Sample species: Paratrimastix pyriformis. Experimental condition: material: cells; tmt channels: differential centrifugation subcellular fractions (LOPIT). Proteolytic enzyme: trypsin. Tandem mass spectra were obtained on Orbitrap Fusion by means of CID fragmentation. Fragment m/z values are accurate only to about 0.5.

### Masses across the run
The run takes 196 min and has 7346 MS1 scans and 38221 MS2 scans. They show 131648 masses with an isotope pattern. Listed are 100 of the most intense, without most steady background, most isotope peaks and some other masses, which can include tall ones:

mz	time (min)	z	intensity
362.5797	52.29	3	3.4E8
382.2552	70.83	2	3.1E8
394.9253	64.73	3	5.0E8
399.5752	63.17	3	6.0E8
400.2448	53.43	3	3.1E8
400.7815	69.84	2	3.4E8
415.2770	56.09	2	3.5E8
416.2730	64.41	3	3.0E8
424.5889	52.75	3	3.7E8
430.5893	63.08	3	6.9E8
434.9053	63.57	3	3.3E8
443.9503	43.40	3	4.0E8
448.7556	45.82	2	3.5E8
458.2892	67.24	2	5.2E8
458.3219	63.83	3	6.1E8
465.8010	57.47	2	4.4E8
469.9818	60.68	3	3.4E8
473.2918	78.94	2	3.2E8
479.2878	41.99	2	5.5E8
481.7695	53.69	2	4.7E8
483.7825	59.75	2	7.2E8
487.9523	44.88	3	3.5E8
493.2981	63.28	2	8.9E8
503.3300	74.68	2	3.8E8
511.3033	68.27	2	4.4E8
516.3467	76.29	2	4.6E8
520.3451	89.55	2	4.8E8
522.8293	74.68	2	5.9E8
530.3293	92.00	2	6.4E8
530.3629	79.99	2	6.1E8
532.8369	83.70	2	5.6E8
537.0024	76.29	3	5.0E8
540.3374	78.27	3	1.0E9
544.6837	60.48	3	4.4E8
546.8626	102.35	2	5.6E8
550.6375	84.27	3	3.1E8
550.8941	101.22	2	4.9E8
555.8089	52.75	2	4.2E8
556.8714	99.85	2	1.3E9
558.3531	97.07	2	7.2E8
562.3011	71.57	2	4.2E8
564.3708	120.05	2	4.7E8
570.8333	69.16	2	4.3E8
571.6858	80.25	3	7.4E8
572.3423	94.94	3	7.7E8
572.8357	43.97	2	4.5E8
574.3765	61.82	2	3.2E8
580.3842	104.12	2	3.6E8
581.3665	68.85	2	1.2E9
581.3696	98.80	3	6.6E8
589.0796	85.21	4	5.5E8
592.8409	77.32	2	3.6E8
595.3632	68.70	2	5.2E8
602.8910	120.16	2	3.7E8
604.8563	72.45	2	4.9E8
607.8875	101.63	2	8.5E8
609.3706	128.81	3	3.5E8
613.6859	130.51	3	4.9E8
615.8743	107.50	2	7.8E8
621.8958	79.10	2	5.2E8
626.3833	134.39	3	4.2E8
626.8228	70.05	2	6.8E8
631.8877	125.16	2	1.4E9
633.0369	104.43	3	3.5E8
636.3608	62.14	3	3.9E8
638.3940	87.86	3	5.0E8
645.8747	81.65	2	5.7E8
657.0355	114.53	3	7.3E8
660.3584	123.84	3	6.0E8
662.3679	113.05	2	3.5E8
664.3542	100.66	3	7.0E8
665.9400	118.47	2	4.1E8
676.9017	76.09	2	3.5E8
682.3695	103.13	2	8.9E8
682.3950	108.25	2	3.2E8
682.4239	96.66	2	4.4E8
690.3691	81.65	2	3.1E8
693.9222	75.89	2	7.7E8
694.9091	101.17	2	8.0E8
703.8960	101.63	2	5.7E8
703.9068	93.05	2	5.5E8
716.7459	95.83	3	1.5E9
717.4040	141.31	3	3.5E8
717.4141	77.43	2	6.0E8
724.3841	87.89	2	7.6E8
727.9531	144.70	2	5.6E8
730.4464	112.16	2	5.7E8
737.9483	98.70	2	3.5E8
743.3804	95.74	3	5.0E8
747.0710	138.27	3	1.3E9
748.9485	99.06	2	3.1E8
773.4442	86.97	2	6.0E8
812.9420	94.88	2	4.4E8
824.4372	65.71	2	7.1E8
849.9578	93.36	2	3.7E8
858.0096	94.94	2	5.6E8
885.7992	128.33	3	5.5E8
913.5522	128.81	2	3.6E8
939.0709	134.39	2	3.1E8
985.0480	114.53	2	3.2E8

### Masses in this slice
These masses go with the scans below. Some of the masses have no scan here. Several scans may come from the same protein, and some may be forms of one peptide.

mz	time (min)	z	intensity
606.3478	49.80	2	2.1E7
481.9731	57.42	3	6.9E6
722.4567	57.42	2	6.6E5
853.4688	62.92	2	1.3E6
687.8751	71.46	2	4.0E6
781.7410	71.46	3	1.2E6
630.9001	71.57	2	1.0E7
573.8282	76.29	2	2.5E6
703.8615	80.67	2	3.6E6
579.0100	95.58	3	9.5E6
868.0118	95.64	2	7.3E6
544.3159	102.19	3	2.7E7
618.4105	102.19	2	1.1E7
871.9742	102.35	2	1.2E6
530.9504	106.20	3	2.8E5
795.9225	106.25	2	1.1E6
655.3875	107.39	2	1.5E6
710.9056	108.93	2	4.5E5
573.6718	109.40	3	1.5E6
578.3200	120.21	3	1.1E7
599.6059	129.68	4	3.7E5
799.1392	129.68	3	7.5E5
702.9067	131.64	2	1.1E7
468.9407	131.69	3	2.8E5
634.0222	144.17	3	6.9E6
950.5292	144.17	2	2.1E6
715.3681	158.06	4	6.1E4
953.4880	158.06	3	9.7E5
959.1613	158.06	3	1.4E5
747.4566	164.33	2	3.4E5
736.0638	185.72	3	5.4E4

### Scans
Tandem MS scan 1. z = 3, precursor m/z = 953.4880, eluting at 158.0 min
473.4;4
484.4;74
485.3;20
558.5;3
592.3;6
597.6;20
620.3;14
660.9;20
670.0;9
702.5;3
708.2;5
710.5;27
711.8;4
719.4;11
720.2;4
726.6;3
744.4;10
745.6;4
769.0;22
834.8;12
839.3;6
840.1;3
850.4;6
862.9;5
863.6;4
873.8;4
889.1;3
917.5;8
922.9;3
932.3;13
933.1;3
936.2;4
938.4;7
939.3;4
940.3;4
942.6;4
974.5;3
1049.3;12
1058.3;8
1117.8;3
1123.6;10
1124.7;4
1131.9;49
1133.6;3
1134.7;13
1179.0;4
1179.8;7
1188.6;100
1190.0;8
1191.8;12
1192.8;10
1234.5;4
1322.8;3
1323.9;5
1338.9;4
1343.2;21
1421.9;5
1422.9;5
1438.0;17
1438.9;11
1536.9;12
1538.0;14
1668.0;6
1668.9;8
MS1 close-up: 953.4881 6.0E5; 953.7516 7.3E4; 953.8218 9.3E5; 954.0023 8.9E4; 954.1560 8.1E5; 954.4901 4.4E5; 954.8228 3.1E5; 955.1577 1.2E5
Fragment assignments: 484.4: y4, 485.3: y4 isotope, 558.5: b3, 597.6: y5, 670.0: b9^2+, 702.5: y12-H2O^2+, 711.8: y12^2+, 719.4: b10^2+, 726.6: y6-H2O, 744.4: y6, 745.6: y6 isotope, 769.0: b11^2+, 834.8: b12^2+, 850.4: b5, 862.9: b13^2+, 974.5: y8, 1049.3: b16-H2O^2+, 1058.3: b16^2+, 1123.6: b7, 1124.7: b7 isotope, 1131.9: b17^2+, 1134.7: y9, 1191.8: y10, 1192.8: y10 isotope, 1322.8: y11, 1338.9: b9, 1343.2: b21^2+, 1421.9: y12, 1422.9: y12 isotope, 1438.0: b10, 1438.9: b10 isotope, 1536.9: b11, 1538.0: b11 isotope, 1668.0: b12, 1668.9: b12 isotope
Peptide candidates:
1. (+229.16)-SLQYEC(+57.02)INTVVMGC(+57.02)TEFLPLVR, very high, 99%
Protein: AP-3 complex subunit delta (PAPYR_1973, A0ABQ9YMM5)

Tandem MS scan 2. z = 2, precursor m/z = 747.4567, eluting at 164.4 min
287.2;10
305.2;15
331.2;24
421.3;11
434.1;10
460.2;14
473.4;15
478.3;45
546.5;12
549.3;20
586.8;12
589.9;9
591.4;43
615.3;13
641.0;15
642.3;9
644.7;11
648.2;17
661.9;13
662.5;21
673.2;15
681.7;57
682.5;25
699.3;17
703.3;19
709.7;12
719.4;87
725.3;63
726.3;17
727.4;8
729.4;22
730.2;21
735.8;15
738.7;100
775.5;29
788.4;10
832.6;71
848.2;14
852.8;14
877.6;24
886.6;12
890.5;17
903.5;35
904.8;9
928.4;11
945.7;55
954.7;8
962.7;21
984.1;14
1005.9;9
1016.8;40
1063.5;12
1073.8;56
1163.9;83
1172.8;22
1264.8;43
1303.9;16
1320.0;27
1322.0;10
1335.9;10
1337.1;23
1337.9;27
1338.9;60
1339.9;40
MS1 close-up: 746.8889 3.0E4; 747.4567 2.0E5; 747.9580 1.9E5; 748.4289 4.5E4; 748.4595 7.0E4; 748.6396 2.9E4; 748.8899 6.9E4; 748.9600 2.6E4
Fragment assignments: 305.2: y2-NH3, 331.2: b1, 421.3: y3, 460.2: b2-H2O, 478.3: b2, 549.3: y4, 591.4: b3, 662.5: y5, 719.4: b4, 738.7: precursor-H2O^2+, 775.5: y6, 832.6: b5, 886.6: y7-NH3, 903.5: y7, 945.7: b6, 1016.8: y8, 1073.8: b7, 1163.9: y9, 1172.8: b8, 1320.0: b9
Peptide candidates:
1. (+229.16)-TFLQILQVFR, very high, 99%
Protein: Transcriptional repressor protein-related (PAPYR_7860, A0ABQ8UC19)

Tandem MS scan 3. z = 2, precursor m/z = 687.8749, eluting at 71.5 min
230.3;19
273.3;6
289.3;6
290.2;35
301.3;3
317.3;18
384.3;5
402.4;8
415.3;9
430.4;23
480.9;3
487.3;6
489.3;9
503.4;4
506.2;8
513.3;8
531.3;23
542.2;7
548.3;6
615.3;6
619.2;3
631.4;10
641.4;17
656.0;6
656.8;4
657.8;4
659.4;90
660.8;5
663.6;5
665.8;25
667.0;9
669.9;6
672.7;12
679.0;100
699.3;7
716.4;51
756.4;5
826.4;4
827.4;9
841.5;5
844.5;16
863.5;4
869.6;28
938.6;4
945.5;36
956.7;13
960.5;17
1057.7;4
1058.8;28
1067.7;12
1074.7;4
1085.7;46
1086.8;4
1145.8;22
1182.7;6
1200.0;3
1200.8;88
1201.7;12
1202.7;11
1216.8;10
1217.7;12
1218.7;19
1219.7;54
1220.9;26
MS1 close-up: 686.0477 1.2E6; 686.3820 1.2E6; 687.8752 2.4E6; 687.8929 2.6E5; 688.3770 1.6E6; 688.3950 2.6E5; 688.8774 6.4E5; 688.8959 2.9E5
Fragment assignments: 273.3: y2-NH3, 289.3: a1, 290.2: y2, 317.3: b1, 402.4: a2, 430.4: b2, 489.3: y4-NH3, 503.4: a3, 506.2: y4, 513.3: b3-H2O, 531.3: b3, 631.4: a4, 641.4: b4-H2O, 659.4: b4, 679.0: precursor-H2O^2+, 716.4: y6, 756.4: b5, 841.5: a6, 844.5: y7, 869.6: b6, 938.6: b7-H2O, 945.5: y8, 956.7: b7, 1057.7: a8, 1058.8: y9, 1067.7: b8-H2O, 1085.7: b8, 1086.8: b8 isotope, 1182.7: b9-H2O, 1200.8: b9, 1201.7: b9 isotope
Peptide candidates:
1. (+229.16)-SLTQPLSEDR, very high, 99%
Protein: Transcriptional repressor protein-related (PAPYR_7860, A0ABQ8UC19)

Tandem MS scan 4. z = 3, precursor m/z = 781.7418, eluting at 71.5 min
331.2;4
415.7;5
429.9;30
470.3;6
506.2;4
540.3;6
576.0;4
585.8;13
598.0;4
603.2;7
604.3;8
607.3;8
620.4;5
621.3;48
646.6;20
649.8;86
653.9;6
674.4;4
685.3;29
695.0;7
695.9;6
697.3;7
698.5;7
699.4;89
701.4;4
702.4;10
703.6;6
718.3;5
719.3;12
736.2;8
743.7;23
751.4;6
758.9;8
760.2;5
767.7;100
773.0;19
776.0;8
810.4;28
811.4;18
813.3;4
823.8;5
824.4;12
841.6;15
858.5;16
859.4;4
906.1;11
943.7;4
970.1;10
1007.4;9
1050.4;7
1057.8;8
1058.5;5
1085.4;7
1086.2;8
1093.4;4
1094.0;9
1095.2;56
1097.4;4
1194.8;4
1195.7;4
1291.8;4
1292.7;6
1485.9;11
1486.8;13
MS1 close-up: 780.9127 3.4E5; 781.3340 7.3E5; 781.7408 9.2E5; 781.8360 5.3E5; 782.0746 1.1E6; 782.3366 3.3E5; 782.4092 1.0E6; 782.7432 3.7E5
Fragment assignments: 331.2: b1, 429.9: b6^2+, 540.3: y9-H2O^2+, 598.0: y10^2+, 603.2: b4, 646.6: y11^2+, 685.3: b5-NH3, 695.0: y12^2+, 697.3: y5, 702.4: b5, 743.7: y13^2+, 767.7: b13^2+, 776.0: precursor-H2O^3+, 810.4: y6, 811.4: y6 isotope, 824.4: b14^2+, 858.5: b6, 859.4: b6 isotope, 1007.4: y18^2+, 1085.4: b18^2+, 1097.4: y9, 1291.8: y11, 1485.9: y13
Peptide candidates:
1. (+229.16)-TQSGVRPPPPTADLYQC(+57.02)AR, very high, 99%
Protein: Transcriptional repressor protein-related (PAPYR_7860, A0ABQ8UC19)

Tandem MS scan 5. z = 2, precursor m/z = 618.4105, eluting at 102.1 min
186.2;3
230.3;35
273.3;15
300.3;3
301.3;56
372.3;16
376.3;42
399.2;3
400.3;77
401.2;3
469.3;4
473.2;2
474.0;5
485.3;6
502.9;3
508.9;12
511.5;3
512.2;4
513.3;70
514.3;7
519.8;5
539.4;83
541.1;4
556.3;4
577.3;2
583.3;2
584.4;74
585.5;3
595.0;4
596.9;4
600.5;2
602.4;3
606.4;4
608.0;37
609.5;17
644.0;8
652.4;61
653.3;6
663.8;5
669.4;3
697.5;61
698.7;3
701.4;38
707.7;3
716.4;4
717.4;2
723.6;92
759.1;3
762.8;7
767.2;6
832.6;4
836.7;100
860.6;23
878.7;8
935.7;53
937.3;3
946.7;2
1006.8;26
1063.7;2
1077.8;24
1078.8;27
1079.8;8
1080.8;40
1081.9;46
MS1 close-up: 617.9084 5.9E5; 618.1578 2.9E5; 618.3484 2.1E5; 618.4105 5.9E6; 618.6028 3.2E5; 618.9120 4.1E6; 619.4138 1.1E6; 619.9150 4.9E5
Fragment assignments: 273.3: a1, 301.3: b1, 372.3: a2, 376.3: y1, 400.3: b2, 401.2: b2 isotope, 513.3: b3, 514.3: b3 isotope, 539.4: y2, 584.4: b4, 585.5: b4 isotope, 609.5: precursor-H2O^2+, 652.4: y3, 653.3: y3 isotope, 697.5: b5, 698.7: b5 isotope, 723.6: y4, 832.6: a6, 836.7: y5, 860.6: b6, 935.7: y6
Peptide candidates:
1. (+229.16)-AVLALYK(+229.16), very high, 99%
Protein: AP-3 complex subunit delta (PAPYR_1973, A0ABQ9YMM5)

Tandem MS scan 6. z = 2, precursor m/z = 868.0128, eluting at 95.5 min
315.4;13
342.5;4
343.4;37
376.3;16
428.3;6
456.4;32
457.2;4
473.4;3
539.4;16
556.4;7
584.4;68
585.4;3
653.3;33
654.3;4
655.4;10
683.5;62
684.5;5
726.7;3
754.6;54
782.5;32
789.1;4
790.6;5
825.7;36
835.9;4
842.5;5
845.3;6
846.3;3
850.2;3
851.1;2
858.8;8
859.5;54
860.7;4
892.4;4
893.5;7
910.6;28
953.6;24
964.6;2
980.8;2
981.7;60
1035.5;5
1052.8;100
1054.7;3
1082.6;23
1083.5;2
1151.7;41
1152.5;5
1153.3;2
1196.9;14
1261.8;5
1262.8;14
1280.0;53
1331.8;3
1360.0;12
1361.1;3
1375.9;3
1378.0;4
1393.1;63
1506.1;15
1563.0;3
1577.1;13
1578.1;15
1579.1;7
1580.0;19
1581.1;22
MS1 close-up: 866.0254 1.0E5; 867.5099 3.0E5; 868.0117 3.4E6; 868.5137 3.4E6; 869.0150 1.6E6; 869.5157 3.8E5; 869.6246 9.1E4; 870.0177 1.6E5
Fragment assignments: 315.4: a1, 343.4: b1, 376.3: y1, 428.3: a2, 456.4: b2, 457.2: b2 isotope, 539.4: y2, 556.4: a3, 584.4: b3, 585.4: b3 isotope, 653.3: y3, 654.3: y3 isotope, 655.4: a4, 683.5: b4, 684.5: b4 isotope, 754.6: b5, 782.5: y4, 825.7: b6, 893.5: y5-NH3, 910.6: y5, 953.6: b7, 964.6: y6-NH3, 981.7: y6, 1052.8: y7, 1054.7: a8, 1082.6: b8, 1083.5: b8 isotope, 1151.7: y8, 1152.5: y8 isotope, 1196.9: b9, 1261.8: y9-H2O, 1262.8: y9-NH3, 1280.0: y9, 1331.8: a10, 1360.0: b10, 1361.1: b10 isotope, 1375.9: y10-NH3
Peptide candidates:
1. (+229.16)-IIQVAAQENYK(+229.16), very high, 99%
Protein: AP-3 complex subunit delta (PAPYR_1973, A0ABQ9YMM5)

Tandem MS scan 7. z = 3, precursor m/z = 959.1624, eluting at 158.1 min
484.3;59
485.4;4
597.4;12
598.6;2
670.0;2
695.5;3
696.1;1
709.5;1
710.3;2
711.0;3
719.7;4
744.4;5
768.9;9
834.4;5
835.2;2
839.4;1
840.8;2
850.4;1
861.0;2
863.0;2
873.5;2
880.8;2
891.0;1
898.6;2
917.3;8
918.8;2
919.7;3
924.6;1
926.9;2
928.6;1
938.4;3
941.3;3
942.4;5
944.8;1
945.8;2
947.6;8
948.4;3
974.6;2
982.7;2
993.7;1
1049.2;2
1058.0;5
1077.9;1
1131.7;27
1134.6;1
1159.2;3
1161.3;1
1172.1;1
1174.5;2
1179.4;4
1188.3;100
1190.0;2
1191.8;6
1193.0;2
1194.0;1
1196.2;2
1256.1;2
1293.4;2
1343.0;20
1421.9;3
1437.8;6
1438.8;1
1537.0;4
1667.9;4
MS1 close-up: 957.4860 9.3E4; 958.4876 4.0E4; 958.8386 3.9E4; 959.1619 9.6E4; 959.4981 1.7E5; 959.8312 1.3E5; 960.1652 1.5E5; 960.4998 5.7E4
Fragment assignments: 484.3: y4, 485.4: y4 isotope, 597.4: y5, 744.4: y6, 768.9: y13^2+ or b11^2+, 1159.2: y19^2+, 1191.8: y10, 1193.0: y10 isotope
Peptide candidates:
1. (+229.16)-SLQYEC(+57.02)INTVVM(+15.99)GC(+57.02)TEFLPLVR at M+1, moderate, 80%
2. (+229.16)-SLQYEC(+57.02)IN(+0.98)TVVM(+15.99)GC(+57.02)TEFLPLVR, very low, 10%
Either deamidation, or the instrument picked a heavier isotope.
Protein: AP-3 complex subunit delta (PAPYR_1973, A0ABQ9YMM5)

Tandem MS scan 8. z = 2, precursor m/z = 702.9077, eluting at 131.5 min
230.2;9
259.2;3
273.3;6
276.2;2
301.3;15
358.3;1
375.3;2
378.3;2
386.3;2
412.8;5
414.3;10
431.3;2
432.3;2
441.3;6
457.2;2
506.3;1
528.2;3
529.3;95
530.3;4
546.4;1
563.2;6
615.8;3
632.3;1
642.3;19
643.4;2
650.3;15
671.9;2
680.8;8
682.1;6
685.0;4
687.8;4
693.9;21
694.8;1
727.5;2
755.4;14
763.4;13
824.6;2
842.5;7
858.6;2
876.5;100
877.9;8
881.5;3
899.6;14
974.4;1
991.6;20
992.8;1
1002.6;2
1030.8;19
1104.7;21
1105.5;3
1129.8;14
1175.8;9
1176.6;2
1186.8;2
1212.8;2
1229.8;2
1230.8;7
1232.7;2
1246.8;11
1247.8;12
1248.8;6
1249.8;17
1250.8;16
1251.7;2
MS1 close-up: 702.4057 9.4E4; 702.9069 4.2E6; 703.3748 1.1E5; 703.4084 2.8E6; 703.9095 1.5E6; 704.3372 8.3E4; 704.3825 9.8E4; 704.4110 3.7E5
Fragment assignments: 259.2: y2-NH3, 273.3: a1, 276.2: y2, 301.3: b1, 375.3: y3, 386.3: a2, 414.3: b2, 506.3: y4, 529.3: b3, 530.3: b3 isotope, 563.2: y5, 642.3: b4, 643.4: b4 isotope, 650.3: y6, 693.9: precursor-H2O^2+, 755.4: b5, 763.4: y7, 824.6: b6-H2O, 842.5: b6, 876.5: y8, 881.5: b7-H2O, 899.6: b7, 991.6: y9, 992.8: y9 isotope, 1002.6: a8, 1030.8: b8, 1104.7: y10, 1105.5: y10 isotope, 1129.8: b9, 1230.8: b10
Peptide candidates:
1. (+229.16)-ALDLLSGMVTR, very high, 99%
Protein: AP-3 complex subunit delta (PAPYR_1973, A0ABQ9YMM5)

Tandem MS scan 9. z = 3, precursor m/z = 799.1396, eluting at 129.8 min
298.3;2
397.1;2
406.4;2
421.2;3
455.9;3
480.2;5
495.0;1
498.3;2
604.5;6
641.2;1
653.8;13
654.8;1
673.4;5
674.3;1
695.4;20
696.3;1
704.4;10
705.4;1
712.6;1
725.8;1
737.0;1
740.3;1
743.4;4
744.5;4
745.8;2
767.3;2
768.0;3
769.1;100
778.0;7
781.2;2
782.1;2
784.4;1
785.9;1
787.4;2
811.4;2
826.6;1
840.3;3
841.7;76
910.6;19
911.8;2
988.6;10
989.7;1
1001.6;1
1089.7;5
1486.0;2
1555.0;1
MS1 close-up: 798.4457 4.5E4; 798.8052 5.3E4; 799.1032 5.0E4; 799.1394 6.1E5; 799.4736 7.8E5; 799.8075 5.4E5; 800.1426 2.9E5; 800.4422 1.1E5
Fragment assignments: 406.4: b7^2+, 421.2: y6^2+, 455.9: b8^2+, 604.5: b11^2+, 653.8: b12^2+, 673.4: y4, 674.3: y4 isotope, 704.4: b13^2+, 743.4: y12^2+, 769.1: b14-H2O^2+, 778.0: b14^2+, 841.7: y6, 910.6: b8 or b17^2+, 988.6: y7, 989.7: y7 isotope, 1089.7: y8, 1486.0: y12, 1555.0: b14
Peptide candidates:
1. (+229.16)-TPAAAVAVPEAVTFPAPTVK(+229.16), high, 90%
Protein: Transcriptional repressor protein-related (PAPYR_7860, A0ABQ8UC19)

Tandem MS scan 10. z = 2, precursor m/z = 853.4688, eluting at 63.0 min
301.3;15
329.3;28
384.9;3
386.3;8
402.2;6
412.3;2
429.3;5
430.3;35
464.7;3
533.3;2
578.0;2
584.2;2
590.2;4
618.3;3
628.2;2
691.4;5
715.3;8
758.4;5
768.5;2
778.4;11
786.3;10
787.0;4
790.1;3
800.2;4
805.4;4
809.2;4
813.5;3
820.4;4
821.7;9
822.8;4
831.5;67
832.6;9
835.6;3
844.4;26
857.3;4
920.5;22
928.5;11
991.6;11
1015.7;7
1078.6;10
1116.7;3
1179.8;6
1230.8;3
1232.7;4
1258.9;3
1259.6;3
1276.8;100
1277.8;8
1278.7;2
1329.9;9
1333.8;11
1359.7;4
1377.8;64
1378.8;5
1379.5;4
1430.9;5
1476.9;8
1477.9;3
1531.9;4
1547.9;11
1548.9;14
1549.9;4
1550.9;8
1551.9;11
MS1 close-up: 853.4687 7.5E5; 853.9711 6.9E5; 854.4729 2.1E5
Fragment assignments: 301.3: a1, 329.3: b1, 402.2: a2, 412.3: b2-H2O, 430.3: b2, 533.3: y5, 691.4: y7, 715.3: b5, 758.4: a6, 768.5: b6-H2O, 778.4: y8, 786.3: b6, 831.5: y9-H2O, 832.6: y9-H2O isotope, 844.4: precursor-H2O^2+, 920.5: y10, 928.5: b8, 991.6: y11, 1015.7: b9, 1078.6: y12, 1116.7: b10, 1179.8: y13, 1230.8: b12, 1259.6: y14-NH3, 1276.8: y14, 1277.8: y14 isotope, 1329.9: b13, 1359.7: y15-H2O, 1377.8: y15, 1378.8: y15 isotope, 1430.9: b14, 1531.9: b15
Peptide candidates:
1. (+229.16)-VTPTSAAASTGGVTTR, very high, 99%
Protein: Nascent polypeptide-associated complex subunit alpha, muscle-specific form-like (PAPYR_319, A0ABQ8UY79)

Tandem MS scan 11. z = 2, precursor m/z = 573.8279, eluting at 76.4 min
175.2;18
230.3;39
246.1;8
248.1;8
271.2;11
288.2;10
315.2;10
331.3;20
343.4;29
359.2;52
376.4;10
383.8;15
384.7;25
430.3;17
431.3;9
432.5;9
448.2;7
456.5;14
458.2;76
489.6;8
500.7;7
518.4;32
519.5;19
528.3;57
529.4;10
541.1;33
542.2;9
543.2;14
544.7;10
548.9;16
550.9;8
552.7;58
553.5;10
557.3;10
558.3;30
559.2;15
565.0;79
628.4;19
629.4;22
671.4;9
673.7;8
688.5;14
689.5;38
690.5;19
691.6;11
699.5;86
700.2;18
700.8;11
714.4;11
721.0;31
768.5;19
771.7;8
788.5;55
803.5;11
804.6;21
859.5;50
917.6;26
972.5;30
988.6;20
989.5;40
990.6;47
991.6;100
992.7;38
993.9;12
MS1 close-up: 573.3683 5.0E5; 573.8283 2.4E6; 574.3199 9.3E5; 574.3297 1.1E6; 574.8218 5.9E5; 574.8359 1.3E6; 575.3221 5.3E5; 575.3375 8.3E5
Fragment assignments: 175.2: y1, 288.2: y2, 331.3: a1, 359.2: b1, 430.3: y3-H2O or a2, 448.2: y3, 458.2: b2, 565.0: precursor-H2O^2+, 689.5: y5, 690.5: y5 isotope, 699.5: b4, 788.5: y6, 859.5: b5, 972.5: b6
Peptide candidates:
1. (+229.16)-EVLQC(+57.02)LR, moderate, 75%
2. none of these, very low, 25%
Protein: Transcriptional repressor protein-related (PAPYR_7860, A0ABQ8UC19), if the peptide is right

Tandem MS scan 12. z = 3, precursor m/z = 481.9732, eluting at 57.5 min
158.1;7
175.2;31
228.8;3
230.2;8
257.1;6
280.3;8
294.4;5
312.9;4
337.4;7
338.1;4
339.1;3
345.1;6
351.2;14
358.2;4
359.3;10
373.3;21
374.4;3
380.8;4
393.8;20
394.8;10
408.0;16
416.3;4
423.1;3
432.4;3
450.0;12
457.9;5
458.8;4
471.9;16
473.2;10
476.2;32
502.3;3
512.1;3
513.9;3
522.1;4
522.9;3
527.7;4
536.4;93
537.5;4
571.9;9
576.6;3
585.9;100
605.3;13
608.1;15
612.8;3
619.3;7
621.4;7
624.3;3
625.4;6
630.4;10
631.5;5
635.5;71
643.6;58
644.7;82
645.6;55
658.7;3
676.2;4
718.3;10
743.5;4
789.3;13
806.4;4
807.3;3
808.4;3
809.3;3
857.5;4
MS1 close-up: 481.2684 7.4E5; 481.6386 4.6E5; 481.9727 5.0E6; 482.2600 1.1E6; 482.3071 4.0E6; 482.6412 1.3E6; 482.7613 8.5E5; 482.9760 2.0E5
Fragment assignments: 175.2: y1, 351.2: b2^2+, 373.3: y3, 374.4: y3 isotope, 408.0: b3^2+, 471.9: b4^2+, 476.2: precursor-H2O^3+, 502.3: y4, 536.4: b5^2+, 585.9: b6^2+, 630.4: y5, 631.5: y5 isotope, 635.5: b7^2+, 743.5: y6, 857.5: y7
Peptide candidates:
1. (+229.16)-K(+229.16)NIQEVVR, very high, 98%
Protein: AP-3 complex subunit delta (PAPYR_1973, A0ABQ9YMM5)

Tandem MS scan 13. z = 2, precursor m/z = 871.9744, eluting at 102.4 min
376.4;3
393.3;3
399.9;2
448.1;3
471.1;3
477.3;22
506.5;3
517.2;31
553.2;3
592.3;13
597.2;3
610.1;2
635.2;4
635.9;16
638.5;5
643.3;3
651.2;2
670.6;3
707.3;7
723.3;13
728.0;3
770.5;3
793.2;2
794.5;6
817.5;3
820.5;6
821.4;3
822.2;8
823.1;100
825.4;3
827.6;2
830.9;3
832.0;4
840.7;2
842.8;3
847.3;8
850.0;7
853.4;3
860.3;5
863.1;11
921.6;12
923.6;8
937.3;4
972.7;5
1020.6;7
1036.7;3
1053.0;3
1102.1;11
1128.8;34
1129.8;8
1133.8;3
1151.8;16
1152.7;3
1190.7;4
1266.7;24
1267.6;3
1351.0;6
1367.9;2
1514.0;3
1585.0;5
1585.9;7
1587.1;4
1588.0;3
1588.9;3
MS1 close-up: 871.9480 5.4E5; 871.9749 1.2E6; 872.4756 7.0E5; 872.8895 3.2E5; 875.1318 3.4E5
Fragment assignments: 376.4: y1, 393.3: b1, 477.3: y2, 553.2: b2, 592.3: y3 or b3-H2O, 610.1: b3, 707.3: y4, 723.3: b4, 794.5: a5, 820.5: y5, 821.4: y5 isotope, 822.2: b5, 863.1: precursor-H2O^2+, 921.6: y6, 923.6: b6, 1020.6: y7, 1036.7: b7, 1151.8: b8, 1152.7: b8 isotope, 1190.7: y9, 1266.7: b9, 1267.6: b9 isotope, 1367.9: b10
Peptide candidates:
1. (+229.16)-YC(+57.02)GLVTIDDTK(+229.16), very high, 99%
Protein: Lipocalin (PAPYR_2968, A0ABQ8UNI5)

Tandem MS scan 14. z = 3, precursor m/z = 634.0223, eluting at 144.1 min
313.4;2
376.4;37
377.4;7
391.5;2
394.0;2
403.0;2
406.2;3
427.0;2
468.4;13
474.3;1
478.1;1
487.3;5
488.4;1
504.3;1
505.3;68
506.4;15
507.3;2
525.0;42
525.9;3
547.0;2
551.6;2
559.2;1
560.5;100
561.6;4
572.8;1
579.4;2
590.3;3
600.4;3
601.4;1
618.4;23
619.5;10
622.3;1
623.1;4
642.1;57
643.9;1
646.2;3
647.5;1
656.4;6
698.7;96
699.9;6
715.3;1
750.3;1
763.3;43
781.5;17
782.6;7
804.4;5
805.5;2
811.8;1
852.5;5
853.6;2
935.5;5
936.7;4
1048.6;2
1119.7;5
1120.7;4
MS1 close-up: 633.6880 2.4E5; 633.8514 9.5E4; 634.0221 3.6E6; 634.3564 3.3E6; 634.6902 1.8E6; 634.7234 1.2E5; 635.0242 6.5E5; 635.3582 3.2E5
Fragment assignments: 376.4: y1, 377.4: y1 isotope, 391.5: y4^2+, 468.4: b7^2+, 487.3: y2-H2O, 488.4: y2-H2O isotope, 505.3: y2, 506.4: y2 isotope, 525.0: b8^2+, 560.5: b9^2+, 600.4: y3-H2O, 601.4: y3-H2O isotope, 618.4: y3 or a4, 642.1: b10^2+, 698.7: b11^2+, 763.3: b12^2+, 781.5: y4, 782.6: y4 isotope, 804.4: b6, 805.5: b6 isotope, 852.5: y5, 853.6: y5 isotope, 935.5: b7, 936.7: b7 isotope, 1048.6: b8, 1119.7: b9, 1120.7: b9 isotope
Peptide candidates:
1. (+229.16)-ETSVSAMLAYLEK(+229.16), very high, 99%
Protein: AP-3 complex subunit delta (PAPYR_1973, A0ABQ9YMM5)

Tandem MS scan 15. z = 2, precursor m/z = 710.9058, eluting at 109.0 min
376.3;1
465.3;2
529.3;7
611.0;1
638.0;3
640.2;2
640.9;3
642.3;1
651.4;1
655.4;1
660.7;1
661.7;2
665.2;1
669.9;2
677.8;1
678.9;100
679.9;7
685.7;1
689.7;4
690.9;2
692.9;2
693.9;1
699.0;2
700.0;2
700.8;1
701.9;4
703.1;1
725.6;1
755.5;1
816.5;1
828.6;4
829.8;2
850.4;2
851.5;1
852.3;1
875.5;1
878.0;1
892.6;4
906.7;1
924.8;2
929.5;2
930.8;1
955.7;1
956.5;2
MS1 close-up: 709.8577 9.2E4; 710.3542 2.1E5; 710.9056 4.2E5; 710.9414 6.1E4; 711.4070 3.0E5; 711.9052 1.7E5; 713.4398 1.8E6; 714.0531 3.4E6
Fragment assignments: 529.3: b3, 701.9: precursor-H2O^2+, 892.6: y8
Peptide candidates:
1. (+229.16)-ALDLLSGM(+15.99)VTR, low, 60%
2. none of these, low, 40%
Protein: AP-3 complex subunit delta (PAPYR_1973, A0ABQ9YMM5), if the peptide is right

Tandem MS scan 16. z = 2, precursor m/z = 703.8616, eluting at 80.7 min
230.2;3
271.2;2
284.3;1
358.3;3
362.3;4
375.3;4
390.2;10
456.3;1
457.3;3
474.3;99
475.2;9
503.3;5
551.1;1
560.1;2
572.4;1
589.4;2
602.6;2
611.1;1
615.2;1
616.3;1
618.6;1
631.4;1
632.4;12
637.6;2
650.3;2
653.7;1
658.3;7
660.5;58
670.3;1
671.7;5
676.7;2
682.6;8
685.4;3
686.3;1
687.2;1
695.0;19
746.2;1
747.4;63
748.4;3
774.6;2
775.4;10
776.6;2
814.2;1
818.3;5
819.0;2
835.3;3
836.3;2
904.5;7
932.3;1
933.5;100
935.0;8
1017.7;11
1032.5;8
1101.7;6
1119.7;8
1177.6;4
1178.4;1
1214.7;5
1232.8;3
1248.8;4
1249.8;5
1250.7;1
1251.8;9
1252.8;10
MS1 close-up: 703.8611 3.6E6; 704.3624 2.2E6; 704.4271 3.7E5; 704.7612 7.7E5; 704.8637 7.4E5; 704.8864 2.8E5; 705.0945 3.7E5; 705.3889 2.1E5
Fragment assignments: 358.3: y3-NH3, 362.3: a1, 375.3: y3, 390.2: b1, 457.3: y4-NH3, 474.3: y4, 475.2: y4 isotope, 503.3: b2, 632.4: b3, 660.5: y6, 695.0: precursor-H2O^2+, 747.4: b4, 748.4: b4 isotope, 775.4: y7, 776.6: y7 isotope, 904.5: y8, 933.5: b6, 1017.7: y9, 1032.5: b7, 1101.7: b8-H2O, 1119.7: b8, 1214.7: b9-H2O, 1232.8: b9
Peptide candidates:
1. (+229.16)-C(+57.02)LEDADVSIR, very high, 99%
Protein: AP-3 complex subunit delta (PAPYR_1973, A0ABQ9YMM5)

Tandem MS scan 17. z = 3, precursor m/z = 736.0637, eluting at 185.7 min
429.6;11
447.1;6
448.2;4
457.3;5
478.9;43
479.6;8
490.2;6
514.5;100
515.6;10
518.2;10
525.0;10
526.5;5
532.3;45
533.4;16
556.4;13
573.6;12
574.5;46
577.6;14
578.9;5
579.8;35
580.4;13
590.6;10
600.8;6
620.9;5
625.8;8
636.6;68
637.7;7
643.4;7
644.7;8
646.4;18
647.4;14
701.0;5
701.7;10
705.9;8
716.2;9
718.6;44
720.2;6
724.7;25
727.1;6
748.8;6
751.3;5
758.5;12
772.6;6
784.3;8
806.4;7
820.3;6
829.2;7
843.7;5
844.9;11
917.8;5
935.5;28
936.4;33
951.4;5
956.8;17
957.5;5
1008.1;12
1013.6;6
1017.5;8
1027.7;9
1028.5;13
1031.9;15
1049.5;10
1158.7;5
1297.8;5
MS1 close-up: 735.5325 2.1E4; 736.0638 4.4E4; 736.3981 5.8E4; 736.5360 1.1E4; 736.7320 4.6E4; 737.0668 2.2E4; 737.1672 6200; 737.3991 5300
Fragment assignments: 457.3: b2, 478.9: b7^2+, 514.5: b8^2+, 525.0: y9^2+, 532.3: y4, 533.4: y4 isotope, 556.4: b3, 579.8: b9^2+, 590.6: y10^2+, 625.8: y11^2+, 636.6: b10^2+, 643.4: b4, 646.4: y5, 758.5: b5, 935.5: y8, 1027.7: b8, 1158.7: b9
Peptide candidates:
1. (+229.16)-NLVSDVVAMLN(+0.98)SSNPFLR, moderate, 80%
2. (+229.16)-NLVSDVVAMLNSSN(+0.98)PFLR, very low, 20%
Positional isomers that this scan does not fully resolve.
Protein: AP-3 complex subunit delta (PAPYR_1973, A0ABQ9YMM5)

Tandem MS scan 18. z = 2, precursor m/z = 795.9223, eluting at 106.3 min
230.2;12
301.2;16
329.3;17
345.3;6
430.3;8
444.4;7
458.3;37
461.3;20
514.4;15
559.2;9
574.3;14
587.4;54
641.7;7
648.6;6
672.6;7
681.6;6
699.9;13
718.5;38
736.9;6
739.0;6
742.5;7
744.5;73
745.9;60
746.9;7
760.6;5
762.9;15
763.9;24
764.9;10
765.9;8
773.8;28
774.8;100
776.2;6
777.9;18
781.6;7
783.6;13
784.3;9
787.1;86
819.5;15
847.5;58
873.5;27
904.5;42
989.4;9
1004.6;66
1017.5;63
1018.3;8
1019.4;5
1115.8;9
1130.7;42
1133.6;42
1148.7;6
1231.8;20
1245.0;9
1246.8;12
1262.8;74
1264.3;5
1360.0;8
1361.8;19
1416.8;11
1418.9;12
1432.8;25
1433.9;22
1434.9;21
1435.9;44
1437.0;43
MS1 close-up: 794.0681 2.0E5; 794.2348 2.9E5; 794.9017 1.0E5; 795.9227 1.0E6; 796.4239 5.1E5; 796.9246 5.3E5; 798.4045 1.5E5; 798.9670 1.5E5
Fragment assignments: 301.2: a1, 329.3: b1, 430.3: a2, 444.4: y4-NH3, 458.3: b2, 461.3: y4, 574.3: y5, 587.4: b3, 718.5: b4, 744.5: y7, 787.1: precursor-H2O^2+, 819.5: a5, 847.5: b5, 873.5: y8, 904.5: b6, 1004.6: y9, 1017.5: b7, 1130.7: b8, 1133.6: y10, 1231.8: b9, 1262.8: y11, 1416.8: b11
Peptide candidates:
1. (+229.16)-VEEMEGIITQGR, very high, 99%
Protein: Trafficking protein particle complex subunit 13 (PAPYR_2896, A0ABQ8UNB9)

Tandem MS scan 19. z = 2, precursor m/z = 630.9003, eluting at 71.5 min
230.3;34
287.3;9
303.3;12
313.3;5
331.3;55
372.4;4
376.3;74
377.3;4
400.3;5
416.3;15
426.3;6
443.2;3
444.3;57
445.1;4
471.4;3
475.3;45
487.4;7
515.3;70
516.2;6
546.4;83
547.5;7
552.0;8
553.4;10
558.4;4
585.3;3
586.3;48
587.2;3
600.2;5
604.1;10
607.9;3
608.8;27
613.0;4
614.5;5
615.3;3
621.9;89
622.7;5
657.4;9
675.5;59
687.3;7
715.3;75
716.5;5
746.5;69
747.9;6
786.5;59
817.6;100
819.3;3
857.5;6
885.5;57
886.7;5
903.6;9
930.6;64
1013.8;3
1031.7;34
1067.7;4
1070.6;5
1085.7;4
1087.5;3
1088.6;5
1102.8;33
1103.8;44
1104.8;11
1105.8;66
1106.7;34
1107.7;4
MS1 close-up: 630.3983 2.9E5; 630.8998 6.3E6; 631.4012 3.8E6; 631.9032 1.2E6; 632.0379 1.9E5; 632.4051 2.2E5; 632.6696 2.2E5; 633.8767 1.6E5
Fragment assignments: 303.3: a1, 331.3: b1, 376.3: y1, 377.3: y1 isotope, 416.3: a2, 426.3: b2-H2O, 444.3: b2, 445.1: b2 isotope, 475.3: y2, 558.4: b3, 621.9: precursor-H2O^2+, 786.5: b5, 817.6: y5, 857.5: a6, 885.5: b6, 886.7: b6 isotope, 930.6: y6
Peptide candidates:
1. (+229.16)-TLNDLVK(+229.16), high, 85%
2. none of these, very low, 15%
Protein: AP-3 complex subunit delta (PAPYR_1973, A0ABQ9YMM5)

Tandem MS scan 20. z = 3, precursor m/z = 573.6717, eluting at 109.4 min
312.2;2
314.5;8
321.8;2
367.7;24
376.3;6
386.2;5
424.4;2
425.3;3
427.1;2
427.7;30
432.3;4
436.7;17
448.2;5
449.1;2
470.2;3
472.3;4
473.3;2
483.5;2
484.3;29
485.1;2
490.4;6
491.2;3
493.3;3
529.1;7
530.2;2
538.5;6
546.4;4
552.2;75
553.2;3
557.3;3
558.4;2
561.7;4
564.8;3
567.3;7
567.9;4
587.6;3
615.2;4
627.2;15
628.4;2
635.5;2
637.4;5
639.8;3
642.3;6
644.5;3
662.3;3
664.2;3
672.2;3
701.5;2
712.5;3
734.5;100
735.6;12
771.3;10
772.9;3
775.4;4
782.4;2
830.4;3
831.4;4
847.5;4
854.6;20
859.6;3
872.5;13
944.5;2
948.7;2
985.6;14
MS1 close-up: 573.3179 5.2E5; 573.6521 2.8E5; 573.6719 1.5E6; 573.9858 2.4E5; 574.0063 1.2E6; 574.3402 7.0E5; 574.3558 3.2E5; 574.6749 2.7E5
Fragment assignments: 312.2: y2, 367.7: y6^2+, 425.3: y3, 427.7: b6-H2O^2+, 432.3: b2, 436.7: b6^2+, 484.3: b7-H2O^2+, 637.4: y5, 642.3: b4, 734.5: y6, 735.6: y6 isotope, 771.3: b5, 847.5: y7, 854.6: b6-H2O, 872.5: b6, 948.7: y8, 985.6: b7
Peptide candidates:
1. (+229.16)-SDPIETIPVILHR, very high, 99%
Protein: Transcriptional repressor protein-related (PAPYR_7860, A0ABQ8UC19)

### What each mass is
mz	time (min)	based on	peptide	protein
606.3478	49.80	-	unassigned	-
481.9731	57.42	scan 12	(+229.16)-K(+229.16)NIQEVVR	AP-3 complex subunit delta (A0ABQ9YMM5)
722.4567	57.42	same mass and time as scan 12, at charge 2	(+229.16)-K(+229.16)NIQEVVR	AP-3 complex subunit delta (A0ABQ9YMM5)
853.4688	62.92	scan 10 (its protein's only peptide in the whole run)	(+229.16)-VTPTSAAASTGGVTTR	Nascent polypeptide-associated complex subunit alpha, muscle-specific form-like (A0ABQ8UY79) (rests on one peptide)
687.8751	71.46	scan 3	(+229.16)-SLTQPLSEDR	Transcriptional repressor protein-related (A0ABQ8UC19)
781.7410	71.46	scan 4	(+229.16)-TQSGVRPPPPTADLYQC(+57.02)AR	Transcriptional repressor protein-related (A0ABQ8UC19)
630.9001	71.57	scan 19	(+229.16)-TLNDLVK(+229.16)	AP-3 complex subunit delta (A0ABQ9YMM5)
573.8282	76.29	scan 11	(+229.16)-EVLQC(+57.02)LR (uncertain)	Transcriptional repressor protein-related (A0ABQ8UC19), if the peptide is right
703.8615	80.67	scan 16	(+229.16)-C(+57.02)LEDADVSIR	AP-3 complex subunit delta (A0ABQ9YMM5)
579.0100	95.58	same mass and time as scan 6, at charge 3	(+229.16)-IIQVAAQENYK(+229.16)	AP-3 complex subunit delta (A0ABQ9YMM5)
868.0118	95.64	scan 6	(+229.16)-IIQVAAQENYK(+229.16)	AP-3 complex subunit delta (A0ABQ9YMM5)
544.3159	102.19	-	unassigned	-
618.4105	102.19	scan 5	(+229.16)-AVLALYK(+229.16)	AP-3 complex subunit delta (A0ABQ9YMM5)
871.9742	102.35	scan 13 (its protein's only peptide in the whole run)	(+229.16)-YC(+57.02)GLVTIDDTK(+229.16)	Lipocalin (A0ABQ8UNI5) (rests on one peptide)
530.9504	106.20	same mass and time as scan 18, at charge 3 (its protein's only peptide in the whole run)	(+229.16)-VEEMEGIITQGR	Trafficking protein particle complex subunit 13 (A0ABQ8UNB9) (rests on one peptide)
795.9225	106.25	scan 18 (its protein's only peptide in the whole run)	(+229.16)-VEEMEGIITQGR	Trafficking protein particle complex subunit 13 (A0ABQ8UNB9) (rests on one peptide)
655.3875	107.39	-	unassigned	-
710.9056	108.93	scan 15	(+229.16)-ALDLLSGM(+15.99)VTR (uncertain)	AP-3 complex subunit delta (A0ABQ9YMM5), if the peptide is right
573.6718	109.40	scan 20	(+229.16)-SDPIETIPVILHR	Transcriptional repressor protein-related (A0ABQ8UC19)
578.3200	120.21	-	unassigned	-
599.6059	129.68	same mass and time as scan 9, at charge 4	(+229.16)-TPAAAVAVPEAVTFPAPTVK(+229.16)	Transcriptional repressor protein-related (A0ABQ8UC19)
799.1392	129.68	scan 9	(+229.16)-TPAAAVAVPEAVTFPAPTVK(+229.16)	Transcriptional repressor protein-related (A0ABQ8UC19)
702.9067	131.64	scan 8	(+229.16)-ALDLLSGMVTR	AP-3 complex subunit delta (A0ABQ9YMM5)
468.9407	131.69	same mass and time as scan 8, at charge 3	(+229.16)-ALDLLSGMVTR	AP-3 complex subunit delta (A0ABQ9YMM5)
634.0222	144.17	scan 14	(+229.16)-ETSVSAMLAYLEK(+229.16)	AP-3 complex subunit delta (A0ABQ9YMM5)
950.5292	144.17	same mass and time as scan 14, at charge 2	(+229.16)-ETSVSAMLAYLEK(+229.16)	AP-3 complex subunit delta (A0ABQ9YMM5)
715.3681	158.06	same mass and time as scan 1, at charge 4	(+229.16)-SLQYEC(+57.02)INTVVMGC(+57.02)TEFLPLVR	AP-3 complex subunit delta (A0ABQ9YMM5)
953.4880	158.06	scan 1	(+229.16)-SLQYEC(+57.02)INTVVMGC(+57.02)TEFLPLVR	AP-3 complex subunit delta (A0ABQ9YMM5)
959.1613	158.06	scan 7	(+229.16)-SLQYEC(+57.02)INTVVM(+15.99)GC(+57.02)TEFLPLVR at M+1 (uncertain)	AP-3 complex subunit delta (A0ABQ9YMM5)
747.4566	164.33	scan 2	(+229.16)-TFLQILQVFR	Transcriptional repressor protein-related (A0ABQ8UC19)
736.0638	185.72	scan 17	(+229.16)-NLVSDVVAMLN(+0.98)SSNPFLR (site uncertain)	AP-3 complex subunit delta (A0ABQ9YMM5)

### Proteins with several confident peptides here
- Scans 1, 5, 6, 7, 8, 12, 14, 16, 17 and 19: 9 peptides of AP-3 complex subunit delta (PAPYR_1973, A0ABQ9YMM5). These scans cover residues 11-17, 172-189, 192-198, 302-323, 369-378, 381-399, 420-430 and 473-485 of its 915 residues. Scan 15 may belong here too.
- Scans 2, 3, 4, 9 and 20: 5 peptides of Transcriptional repressor protein-related (PAPYR_7860, A0ABQ8UC19). These scans cover residues 124-133, 431-450, 480-498, 682-694 and 1225-1234 of its 1757 residues. Scan 11 may belong here too.